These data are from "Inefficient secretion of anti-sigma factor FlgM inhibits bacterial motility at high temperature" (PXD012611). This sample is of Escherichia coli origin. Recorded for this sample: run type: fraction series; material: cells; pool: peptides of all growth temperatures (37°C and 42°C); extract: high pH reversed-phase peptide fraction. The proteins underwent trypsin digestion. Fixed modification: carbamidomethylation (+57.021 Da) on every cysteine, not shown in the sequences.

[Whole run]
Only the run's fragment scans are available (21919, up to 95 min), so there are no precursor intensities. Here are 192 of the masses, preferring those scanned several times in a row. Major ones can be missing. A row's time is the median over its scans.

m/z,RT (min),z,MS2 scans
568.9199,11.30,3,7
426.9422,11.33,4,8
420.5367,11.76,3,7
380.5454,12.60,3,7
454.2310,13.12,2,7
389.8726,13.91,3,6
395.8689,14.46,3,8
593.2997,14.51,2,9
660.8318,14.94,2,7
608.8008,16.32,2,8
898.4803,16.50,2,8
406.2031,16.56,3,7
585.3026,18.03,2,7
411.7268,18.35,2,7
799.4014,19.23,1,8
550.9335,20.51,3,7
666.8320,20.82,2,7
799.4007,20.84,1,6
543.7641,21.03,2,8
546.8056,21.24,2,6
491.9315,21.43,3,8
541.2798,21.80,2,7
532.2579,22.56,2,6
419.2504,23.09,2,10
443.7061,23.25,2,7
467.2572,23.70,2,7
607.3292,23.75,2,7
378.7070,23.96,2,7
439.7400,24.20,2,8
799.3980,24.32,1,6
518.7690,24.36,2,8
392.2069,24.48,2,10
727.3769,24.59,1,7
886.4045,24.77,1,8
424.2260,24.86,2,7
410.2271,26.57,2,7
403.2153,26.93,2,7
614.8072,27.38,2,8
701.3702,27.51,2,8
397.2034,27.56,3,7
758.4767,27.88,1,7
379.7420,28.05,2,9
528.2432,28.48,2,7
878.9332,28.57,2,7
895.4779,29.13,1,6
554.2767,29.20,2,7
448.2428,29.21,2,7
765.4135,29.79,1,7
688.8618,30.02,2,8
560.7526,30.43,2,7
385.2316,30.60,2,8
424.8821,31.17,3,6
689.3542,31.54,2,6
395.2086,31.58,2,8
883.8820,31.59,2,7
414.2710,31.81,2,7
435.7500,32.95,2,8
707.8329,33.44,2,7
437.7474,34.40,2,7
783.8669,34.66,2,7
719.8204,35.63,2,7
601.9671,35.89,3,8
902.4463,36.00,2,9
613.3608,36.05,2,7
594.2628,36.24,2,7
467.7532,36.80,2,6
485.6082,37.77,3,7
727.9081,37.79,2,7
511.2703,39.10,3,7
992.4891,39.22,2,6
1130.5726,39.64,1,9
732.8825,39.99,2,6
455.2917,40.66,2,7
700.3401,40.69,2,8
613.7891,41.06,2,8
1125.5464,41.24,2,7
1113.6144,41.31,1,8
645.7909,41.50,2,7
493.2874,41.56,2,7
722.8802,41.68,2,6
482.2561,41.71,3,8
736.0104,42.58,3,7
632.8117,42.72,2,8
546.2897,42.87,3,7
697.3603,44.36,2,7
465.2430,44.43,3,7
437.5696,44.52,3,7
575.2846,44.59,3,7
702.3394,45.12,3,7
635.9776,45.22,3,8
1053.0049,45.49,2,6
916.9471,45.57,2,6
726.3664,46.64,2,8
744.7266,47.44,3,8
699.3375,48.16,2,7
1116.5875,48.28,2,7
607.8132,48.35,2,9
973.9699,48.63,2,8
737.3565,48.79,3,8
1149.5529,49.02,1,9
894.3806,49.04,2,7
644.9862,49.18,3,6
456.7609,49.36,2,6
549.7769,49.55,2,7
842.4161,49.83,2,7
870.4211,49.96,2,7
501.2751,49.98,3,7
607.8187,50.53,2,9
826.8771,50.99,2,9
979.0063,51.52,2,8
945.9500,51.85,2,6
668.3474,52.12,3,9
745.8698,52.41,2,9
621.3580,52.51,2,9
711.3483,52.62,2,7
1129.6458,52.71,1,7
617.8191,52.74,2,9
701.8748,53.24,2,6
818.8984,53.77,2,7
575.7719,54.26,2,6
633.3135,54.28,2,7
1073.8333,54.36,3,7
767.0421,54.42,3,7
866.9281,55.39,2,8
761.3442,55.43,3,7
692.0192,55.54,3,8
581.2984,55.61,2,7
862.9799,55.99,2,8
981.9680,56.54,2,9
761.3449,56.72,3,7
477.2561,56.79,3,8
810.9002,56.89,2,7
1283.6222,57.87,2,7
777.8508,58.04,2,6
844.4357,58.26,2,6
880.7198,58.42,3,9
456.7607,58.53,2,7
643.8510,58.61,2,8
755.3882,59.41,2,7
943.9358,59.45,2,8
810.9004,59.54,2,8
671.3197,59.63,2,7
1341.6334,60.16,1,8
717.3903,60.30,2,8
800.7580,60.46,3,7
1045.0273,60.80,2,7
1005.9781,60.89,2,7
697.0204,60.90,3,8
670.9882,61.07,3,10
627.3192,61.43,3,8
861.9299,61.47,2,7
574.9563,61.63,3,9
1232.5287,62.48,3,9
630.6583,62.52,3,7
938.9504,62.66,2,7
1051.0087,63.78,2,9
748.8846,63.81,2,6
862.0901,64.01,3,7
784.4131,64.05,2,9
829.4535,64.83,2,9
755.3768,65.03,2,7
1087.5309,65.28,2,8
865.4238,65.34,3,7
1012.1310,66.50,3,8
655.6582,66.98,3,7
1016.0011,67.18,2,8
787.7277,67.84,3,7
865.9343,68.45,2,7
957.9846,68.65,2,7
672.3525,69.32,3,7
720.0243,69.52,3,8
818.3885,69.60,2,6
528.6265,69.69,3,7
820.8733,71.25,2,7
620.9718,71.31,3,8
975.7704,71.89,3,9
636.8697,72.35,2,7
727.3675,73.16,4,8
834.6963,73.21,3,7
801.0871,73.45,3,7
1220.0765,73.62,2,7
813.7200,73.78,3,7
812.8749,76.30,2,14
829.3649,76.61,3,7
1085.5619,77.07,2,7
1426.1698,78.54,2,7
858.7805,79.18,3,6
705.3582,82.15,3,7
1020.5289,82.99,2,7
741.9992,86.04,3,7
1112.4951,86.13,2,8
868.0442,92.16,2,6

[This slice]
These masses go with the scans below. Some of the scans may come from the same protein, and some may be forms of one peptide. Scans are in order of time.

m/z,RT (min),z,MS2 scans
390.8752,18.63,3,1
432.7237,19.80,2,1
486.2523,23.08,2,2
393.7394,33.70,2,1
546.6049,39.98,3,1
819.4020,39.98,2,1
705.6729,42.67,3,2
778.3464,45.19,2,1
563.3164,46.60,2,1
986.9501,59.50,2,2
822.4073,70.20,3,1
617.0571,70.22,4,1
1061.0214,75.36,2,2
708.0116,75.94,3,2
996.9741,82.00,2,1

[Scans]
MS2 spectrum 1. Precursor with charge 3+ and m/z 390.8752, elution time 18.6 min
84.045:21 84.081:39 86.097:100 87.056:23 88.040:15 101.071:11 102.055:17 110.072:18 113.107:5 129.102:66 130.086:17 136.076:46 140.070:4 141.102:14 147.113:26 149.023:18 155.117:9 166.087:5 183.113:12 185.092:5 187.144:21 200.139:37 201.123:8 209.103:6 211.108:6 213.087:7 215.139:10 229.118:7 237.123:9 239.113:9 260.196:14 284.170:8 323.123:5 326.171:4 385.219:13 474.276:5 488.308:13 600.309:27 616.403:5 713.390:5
Fragment assignments: 147.113 y1 | 284.170 y2 | 385.219 y3 | 600.309 y5 | 713.390 y6 | 129.102 y1-H2O | 130.086 y1-NH3 | 211.108 b2-NH3 | 87.056 a1 | 200.139 a2 | 183.113 int(LS-H2O) | 187.144 int(TL-CO) | 201.123 int(LS) | 215.139 int(TL) | 239.113 int(TH) | 84.045 E-H2O immonium | 84.081 K-NH3 immonium | 86.097 L/I immonium | 101.071 Q immonium | 102.055 E immonium | 110.072 H immonium
Candidate: NLETLSQTHK
Assignment confidence: secure
Source protein: tRNA/tmRNA (uracil-C(5))-methyltransferase (trmA, P23003)

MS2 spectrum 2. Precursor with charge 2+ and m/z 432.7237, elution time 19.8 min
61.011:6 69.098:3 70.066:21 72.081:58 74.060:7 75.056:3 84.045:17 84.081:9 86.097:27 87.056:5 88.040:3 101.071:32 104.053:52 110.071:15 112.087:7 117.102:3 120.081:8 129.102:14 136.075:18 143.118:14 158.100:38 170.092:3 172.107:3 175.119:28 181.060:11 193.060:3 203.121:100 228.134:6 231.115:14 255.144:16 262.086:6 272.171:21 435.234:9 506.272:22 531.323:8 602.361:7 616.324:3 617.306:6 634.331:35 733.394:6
Fragment assignments: 175.119 y1 | 272.171 y2 | 435.234 y3 | 506.272 y4 | 634.331 y5 | 733.394 y6 | 231.115 b2 | 255.144 y2-NH3 | 617.306 y5-NH3 | 203.121 a2 | 228.134 int(VQ) | 70.066 P immonium | 72.081 V immonium | 84.045 Q-NH3 immonium | 101.071 Q immonium | 104.053 M immonium | 112.087 R-NH3 immonium | 136.075 Y immonium
Candidate: MVQAYPR
Assignment confidence: secure
Source protein: tRNA/tmRNA (uracil-C(5))-methyltransferase (trmA, P23003)

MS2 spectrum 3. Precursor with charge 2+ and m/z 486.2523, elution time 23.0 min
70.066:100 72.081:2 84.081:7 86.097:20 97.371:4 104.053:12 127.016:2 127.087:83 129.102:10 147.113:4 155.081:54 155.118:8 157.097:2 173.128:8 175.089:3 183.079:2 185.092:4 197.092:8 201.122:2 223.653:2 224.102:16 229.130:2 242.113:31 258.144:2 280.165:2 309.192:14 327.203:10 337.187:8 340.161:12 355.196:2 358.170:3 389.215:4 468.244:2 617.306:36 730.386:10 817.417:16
Fragment assignments: 147.113 y1 | 389.215 y4 | 617.306 y6 | 730.386 y7 | 817.417 y8 | 155.081 b2 | 242.113 b3 | 355.196 b4 | 129.102 y1-H2O | 258.144 y2-NH3 | 224.102 b3-H2O | 337.187 b4-H2O | 127.087 a2 | 327.203 a4 | 157.097 int(PS-CO) | 173.128 int(SI-CO) | 185.092 int(PS) | 201.122 int(SI) | 340.161 int(PGGQ) | 70.066 P immonium | 84.081 K-NH3 immonium | 86.097 L/I immonium | 104.053 M immonium
Candidate: GPSIMPGGQK
Assignment confidence: secure
Source protein: 6-phosphogluconate dehydrogenase, decarboxylating (gnd, P00350)

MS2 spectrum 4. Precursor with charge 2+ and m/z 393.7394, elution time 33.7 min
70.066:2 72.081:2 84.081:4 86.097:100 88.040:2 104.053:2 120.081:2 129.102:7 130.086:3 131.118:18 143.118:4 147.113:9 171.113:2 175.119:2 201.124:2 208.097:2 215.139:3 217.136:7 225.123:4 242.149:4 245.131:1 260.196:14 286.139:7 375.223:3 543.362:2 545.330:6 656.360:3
Fragment assignments: 147.113 y1 | 260.196 y2 | 375.223 y3 | 545.330 y5 | 242.149 b2 | 129.102 y1-H2O | 130.086 y1-NH3 | 656.360 y6-NH3 | 225.123 b2-NH3 | 143.118 int(GI-CO) | 171.113 int(GI) | 286.139 int(GID) | 84.081 K-NH3 immonium | 86.097 L/I immonium | 88.040 D immonium
Candidate: LQGIDLK
Assignment confidence: secure
Source protein: tRNA/tmRNA (uracil-C(5))-methyltransferase (trmA, P23003)

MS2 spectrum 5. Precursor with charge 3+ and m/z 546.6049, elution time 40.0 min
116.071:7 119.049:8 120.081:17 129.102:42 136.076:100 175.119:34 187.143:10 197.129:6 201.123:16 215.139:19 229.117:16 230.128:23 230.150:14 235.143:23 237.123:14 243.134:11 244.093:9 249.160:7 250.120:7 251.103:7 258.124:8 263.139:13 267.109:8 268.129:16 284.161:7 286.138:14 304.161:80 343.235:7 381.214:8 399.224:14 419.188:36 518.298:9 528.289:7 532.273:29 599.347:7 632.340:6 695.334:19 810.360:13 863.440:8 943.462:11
Fragment assignments: 175.119 y1 | 304.161 y2 | 419.188 y3 | 532.273 y4 | 695.334 y5 | 810.360 y6 | 230.150 b2 | 343.235 b3 | 943.462 b8 | 258.124 y4-NH3²⁺ | 201.123 int(LD-CO) | 215.139 int(IE-CO) | 229.117 int(LD) | 243.134 int(IE) | 244.093 int(DQ) | 136.076 Y immonium
Candidate: TKIELDQDYIDER
Assignment confidence: secure
Source protein: tRNA/tmRNA (uracil-C(5))-methyltransferase (trmA, P23003)

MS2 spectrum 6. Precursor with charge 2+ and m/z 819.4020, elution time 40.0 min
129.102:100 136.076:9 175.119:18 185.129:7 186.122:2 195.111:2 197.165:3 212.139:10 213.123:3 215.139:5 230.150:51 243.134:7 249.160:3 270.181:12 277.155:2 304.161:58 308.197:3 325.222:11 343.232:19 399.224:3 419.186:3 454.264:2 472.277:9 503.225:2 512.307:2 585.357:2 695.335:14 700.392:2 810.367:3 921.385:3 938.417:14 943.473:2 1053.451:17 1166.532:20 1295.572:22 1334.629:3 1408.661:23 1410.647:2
Same neutral mass as scan 5, at another charge and at about the same time. Recurring here: that scan's b2, b3, b8, y1, y2, y3, y5 and y6.
Fragment assignments: 175.119 y1 | 304.161 y2 | 419.186 y3 | 695.335 y5 | 810.367 y6 | 938.417 y7 | 1053.451 y8 | 1166.532 y9 | 1295.572 y10 | 1408.661 y11 | 230.150 b2 | 343.232 b3 | 472.277 b4 | 585.357 b5 | 700.392 b6 | 943.473 b8 | 1334.629 b11 | 921.385 y7-NH3 | 212.139 b2-H2O | 213.123 b2-NH3 | 325.222 b3-H2O | 454.264 b4-H2O | 215.139 int(IE-CO) | 243.134 int(IE) | 249.160 int(YI-CO) | 277.155 int(YI) | 136.076 Y immonium
Candidate: TKIELDQDYIDER
Assignment confidence: secure
Source protein: tRNA/tmRNA (uracil-C(5))-methyltransferase (trmA, P23003)

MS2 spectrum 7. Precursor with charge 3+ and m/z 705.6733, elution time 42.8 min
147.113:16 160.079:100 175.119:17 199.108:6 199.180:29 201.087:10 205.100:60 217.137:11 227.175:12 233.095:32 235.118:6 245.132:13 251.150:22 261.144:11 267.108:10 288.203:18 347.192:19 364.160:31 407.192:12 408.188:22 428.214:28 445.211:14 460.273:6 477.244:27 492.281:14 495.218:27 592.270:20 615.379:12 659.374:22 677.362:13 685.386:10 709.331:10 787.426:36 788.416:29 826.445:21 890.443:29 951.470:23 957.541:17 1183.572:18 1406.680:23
Fragment assignments: 147.113 y1 | 347.192 y3 | 460.273 y4 | 659.374 y6 | 788.416 y7 | 951.470 y8 | 1406.680 y12 | 233.095 b2 | 709.331 b6 | 445.211 b8-H2O²⁺ | 205.100 a2 | 364.160 int(PEH) | 477.244 int(PEHL)
Candidate: MTPEHLPTEQYEAQLAEK
Assignment confidence: probable
Source protein: tRNA/tmRNA (uracil-C(5))-methyltransferase (trmA, P23003)

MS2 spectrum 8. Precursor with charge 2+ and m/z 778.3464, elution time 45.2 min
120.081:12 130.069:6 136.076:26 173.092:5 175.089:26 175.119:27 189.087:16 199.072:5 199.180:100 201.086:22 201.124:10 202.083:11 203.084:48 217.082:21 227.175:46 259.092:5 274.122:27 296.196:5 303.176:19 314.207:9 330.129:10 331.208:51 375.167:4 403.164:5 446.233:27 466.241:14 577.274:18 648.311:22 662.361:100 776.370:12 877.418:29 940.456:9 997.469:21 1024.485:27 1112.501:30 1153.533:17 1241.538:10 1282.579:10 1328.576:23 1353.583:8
Fragment assignments: 175.119 y1 | 331.208 y3 | 446.233 y4 | 577.274 y5 | 648.311 y6 | 776.370 y7 | 877.418 y8 | 1024.485 y9 | 1153.533 y10 | 1282.579 y11 | 203.084 b2 | 274.122 b3 | 403.164 b4 | 175.089 a2 | 375.167 a4 | 173.092 int(AE-CO) | 201.086 int(AE) | 259.092 int(EE) | 330.129 int(AEE) | 120.081 F immonium
Candidate: MAAEEFTQAMN[+0.9840]GVR
Assignment confidence: secure
Source protein: tRNA/tmRNA (uracil-C(5))-methyltransferase (trmA, P23003)

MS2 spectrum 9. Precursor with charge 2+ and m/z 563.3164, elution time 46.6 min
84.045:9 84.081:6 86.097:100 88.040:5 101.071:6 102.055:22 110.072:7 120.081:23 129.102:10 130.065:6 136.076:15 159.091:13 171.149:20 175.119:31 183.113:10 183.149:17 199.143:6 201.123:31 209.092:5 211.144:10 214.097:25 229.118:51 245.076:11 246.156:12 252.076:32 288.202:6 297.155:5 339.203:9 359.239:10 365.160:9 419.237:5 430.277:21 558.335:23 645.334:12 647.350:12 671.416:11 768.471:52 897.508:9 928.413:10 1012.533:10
Fragment assignments: 175.119 y1 | 288.202 y2 | 359.239 y3 | 430.277 y4 | 558.335 y5 | 671.416 y6 | 768.471 y7 | 897.508 y8 | 1012.533 y9 | 229.118 b2 | 201.123 a2 | 183.149 int(PL-CO) | 211.144 int(PL) | 245.076 int(DE) | 339.203 int(PLQ) | 84.045 E-H2O immonium | 86.097 L/I immonium | 88.040 D immonium | 101.071 Q immonium | 102.055 E immonium
Candidate: LDEPLQAALR
Assignment confidence: secure
Source protein: Molybdenum import ATP-binding protein ModC (modC, Q8X4V7)

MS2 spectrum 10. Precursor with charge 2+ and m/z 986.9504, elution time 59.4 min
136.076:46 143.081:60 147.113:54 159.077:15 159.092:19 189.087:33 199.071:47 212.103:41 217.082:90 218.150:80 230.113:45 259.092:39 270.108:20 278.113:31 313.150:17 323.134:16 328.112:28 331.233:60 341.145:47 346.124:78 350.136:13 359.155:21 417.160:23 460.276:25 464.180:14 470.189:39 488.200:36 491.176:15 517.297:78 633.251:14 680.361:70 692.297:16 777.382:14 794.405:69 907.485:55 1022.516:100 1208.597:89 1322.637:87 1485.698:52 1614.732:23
Fragment assignments: 147.113 y1 | 218.150 y2 | 331.233 y3 | 460.276 y4 | 517.297 y5 | 680.361 y6 | 794.405 y7 | 907.485 y8 | 1022.516 y9 | 1208.597 y10 | 1322.637 y11 | 1485.698 y12 | 1614.732 y13 | 143.081 b2 | 230.113 b3 | 359.155 b4 | 488.200 b5 | 777.382 y7-NH3 | 212.103 b3-H2O | 341.145 b4-H2O | 470.189 b5-H2O | 633.251 b6-H2O | 159.077 int(AS) | 189.087 int(SE-CO) | 199.071 int(SE-H2O) | 217.082 int(SE) | 259.092 int(EE) | 278.113 int(YN) | 328.112 int(SEE-H2O) | 346.124 int(SEE) | 350.136 int(YGE) | 417.160 int(ASEE) | 464.180 int(NYGE) | 136.076 Y immonium | 159.092 W immonium
Candidate: AASEEYNWDLNYGEIAK
Assignment confidence: secure
Source protein: 6-phosphogluconate dehydrogenase, decarboxylating (gnd, P00350)

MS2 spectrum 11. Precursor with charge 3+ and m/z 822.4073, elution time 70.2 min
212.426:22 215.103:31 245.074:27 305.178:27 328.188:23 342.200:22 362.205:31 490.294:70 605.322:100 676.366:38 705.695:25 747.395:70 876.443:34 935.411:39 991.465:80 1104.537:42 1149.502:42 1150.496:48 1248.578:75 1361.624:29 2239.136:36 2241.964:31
Fragment assignments: 305.178 y3 | 362.205 y4 | 490.294 y5 | 605.322 y6 | 676.366 y7 | 747.395 y8 | 876.443 y9 | 991.465 y10 | 1104.537 y11 | 935.411 b8 | 1149.502 b10 | 1248.578 b11 | 215.103 int(VD) | 245.074 int(DE) | 328.188 int(LVD) | 342.200 int(ILD) | 1150.496 b10 M+1
Candidate: KDEDGNYLVDVILDEAAN[+0.9840]KGTGK
Assignment confidence: probable
Source protein: 6-phosphogluconate dehydrogenase, decarboxylating (gnd, P00350)

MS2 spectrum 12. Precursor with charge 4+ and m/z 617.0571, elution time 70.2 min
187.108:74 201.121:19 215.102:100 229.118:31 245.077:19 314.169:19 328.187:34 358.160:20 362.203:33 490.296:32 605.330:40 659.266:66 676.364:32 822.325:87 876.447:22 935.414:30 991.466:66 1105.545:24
Same neutral mass as scan 11, in a different charge state and at about the same time. Recurring here: scan 11's b8, y4, y5, y6, y7, y9 and y10.
Fragment assignments: 362.203 y4 | 490.296 y5 | 605.330 y6 | 676.364 y7 | 876.447 y9 | 991.466 y10 | 659.266 b6 | 822.325 b7 | 935.414 b8 | 187.108 y2-NH3 | 215.102 int(VD) | 229.118 int(LD) | 245.077 int(DE) | 314.169 int(VDV) | 328.187 int(LVD) | 358.160 int(LDE)
Candidate: KDEDGNYLVDVILDEAAN[+0.9840]KGTGK
Assignment confidence: probable
Source protein: 6-phosphogluconate dehydrogenase, decarboxylating (gnd, P00350)

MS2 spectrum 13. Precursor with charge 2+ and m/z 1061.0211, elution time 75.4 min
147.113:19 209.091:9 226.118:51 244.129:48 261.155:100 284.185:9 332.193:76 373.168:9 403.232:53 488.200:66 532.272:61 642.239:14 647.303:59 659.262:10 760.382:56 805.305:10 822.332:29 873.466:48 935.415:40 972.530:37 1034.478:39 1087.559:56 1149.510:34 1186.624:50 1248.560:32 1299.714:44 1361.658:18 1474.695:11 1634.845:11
Against scan 12, the neutral mass is about 344.17 Da lighter. Shared peaks include that scan's b6, b7 and b8. Moved by the same mass: that scan's y6 to 261.155 (y2 here), y7 to 332.193 (y3 here), y9 to 532.272 (y5 here), y10 to 647.303 (y6 here).
Fragment assignments: 147.113 y1 | 261.155 y2 | 332.193 y3 | 403.232 y4 | 532.272 y5 | 647.303 y6 | 760.382 y7 | 873.466 y8 | 972.530 y9 | 1087.559 y10 | 1186.624 y11 | 1299.714 y12 | 244.129 b2 | 373.168 b3 | 488.200 b4 | 659.262 b6 | 822.332 b7 | 935.415 b8 | 1034.478 b9 | 1149.510 b10 | 1248.560 b11 | 1361.658 b12 | 226.118 b2-H2O | 642.239 b6-NH3 | 805.305 b7-NH3
Candidate: KDEDGNYLVDVILDEAANK
Assignment confidence: secure
Source protein: 6-phosphogluconate dehydrogenase, decarboxylating (gnd, P00350)

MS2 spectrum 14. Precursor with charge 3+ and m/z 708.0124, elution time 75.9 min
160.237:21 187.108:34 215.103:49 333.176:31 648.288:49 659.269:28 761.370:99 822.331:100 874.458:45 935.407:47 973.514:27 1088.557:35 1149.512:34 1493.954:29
Compared with scan 13, this peptide measures about 0.99 Da heavier. The peaks in common include that scan's b6, b7, b8 and b10. Moved by the same mass: that scan's y3 to 333.176, y6 to 648.288, y7 to 761.370, y8 to 874.458, y9 to 973.514.
Fragment assignments: 333.176 y3 | 648.288 y6 | 761.370 y7 | 874.458 y8 | 973.514 y9 | 1088.557 y10 | 659.269 b6 | 822.331 b7 | 935.407 b8 | 1149.512 b10 | 187.108 int(VD-CO) | 215.103 int(VD)
Candidate: KDEDGNYLVDVILDEAAN[+0.9840]K
Assignment confidence: probable
Source protein: 6-phosphogluconate dehydrogenase, decarboxylating (gnd, P00350)

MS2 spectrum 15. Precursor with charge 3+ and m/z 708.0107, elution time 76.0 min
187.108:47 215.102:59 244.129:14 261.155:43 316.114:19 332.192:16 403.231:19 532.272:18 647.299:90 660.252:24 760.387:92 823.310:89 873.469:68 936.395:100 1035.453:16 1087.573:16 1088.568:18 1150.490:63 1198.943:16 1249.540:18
Relative to scan 13, this peptide measures about 0.98 Da heavier. Shared peaks include scan 13's y2, y3, y4, y5, y6, y7, y8 and y10. Shifted by that mass: that scan's b6 to 660.252, b7 to 823.310, b8 to 936.395, b9 to 1035.453, b10 to 1150.490.
Fragment assignments: 261.155 y2 | 332.192 y3 | 403.231 y4 | 532.272 y5 | 647.299 y6 | 760.387 y7 | 873.469 y8 | 1087.573 y10 | 244.129 b2 | 660.252 b6 | 823.310 b7 | 936.395 b8 | 1035.453 b9 | 1150.490 b10 | 187.108 int(VD-CO) | 215.102 int(VD) | 316.114 int(DEA) | 1088.568 y10 M+1
Candidate: KDEDGN[+0.9840]YLVDVILDEAANK
Assignment confidence: probable
Source protein: 6-phosphogluconate dehydrogenase, decarboxylating (gnd, P00350)

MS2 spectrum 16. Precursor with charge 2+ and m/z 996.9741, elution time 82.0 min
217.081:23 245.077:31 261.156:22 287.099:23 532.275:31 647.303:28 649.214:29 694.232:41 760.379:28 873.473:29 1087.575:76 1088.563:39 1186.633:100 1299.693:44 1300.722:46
Against scan 13, the neutral mass is about 128.09 Da lighter. The peaks in common include scan 13's y2, y5, y6, y7, y8, y10, y11 and y12. Shifted by that mass: scan 13's b3 to 245.077 (b2 here), b7 to 694.232 (b6 here).
Fragment assignments: 261.156 y2 | 532.275 y5 | 647.303 y6 | 760.379 y7 | 873.473 y8 | 1087.575 y10 | 1186.633 y11 | 1299.693 y12 | 245.077 b2 | 694.232 b6 | 217.081 a2 | 287.099 int(DGN)
Candidate: DEDGNYLVDVILDEAANK
Assignment confidence: secure
Source protein: 6-phosphogluconate dehydrogenase, decarboxylating (gnd, P00350)

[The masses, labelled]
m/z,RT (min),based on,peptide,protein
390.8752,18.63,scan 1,NLETLSQTHK,trmA
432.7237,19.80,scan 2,MVQAYPR,trmA
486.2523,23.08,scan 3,GPSIMPGGQK,gnd
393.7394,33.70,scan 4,LQGIDLK,trmA
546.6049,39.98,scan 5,TKIELDQDYIDER,trmA
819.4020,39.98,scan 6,TKIELDQDYIDER,trmA
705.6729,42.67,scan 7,MTPEHLPTEQYEAQLAEK,trmA
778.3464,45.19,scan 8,MAAEEFTQAMN[+0.9840]GVR,trmA
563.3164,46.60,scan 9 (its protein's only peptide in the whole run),LDEPLQAALR,modC (rests on one peptide)
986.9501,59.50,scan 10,AASEEYNWDLNYGEIAK,gnd
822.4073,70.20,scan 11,KDEDGNYLVDVILDEAAN[+0.9840]KGTGK,gnd
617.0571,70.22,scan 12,KDEDGNYLVDVILDEAAN[+0.9840]KGTGK,gnd
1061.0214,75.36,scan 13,KDEDGNYLVDVILDEAANK,gnd
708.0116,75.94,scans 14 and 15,KDEDGNYLVDVILDEAAN[+0.9840]K,gnd
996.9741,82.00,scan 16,DEDGNYLVDVILDEAANK,gnd

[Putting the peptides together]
- Scans 1, 2, 4, 5, 6, 7 and 8: 6 peptides of tRNA/tmRNA (uracil-C(5))-methyltransferase (trmA, P23003). These scans cover residues 1-18, 159-171, 265-278, 283-289, 312-318 and 332-341 of its 366 residues.
- Scans 3, 10, 11, 12, 13, 14, 15 and 16: 5 peptides of 6-phosphogluconate dehydrogenase, decarboxylating (gnd, P00350). These scans cover residues 137-146, 242-264 and 342-358 of its 468 residues.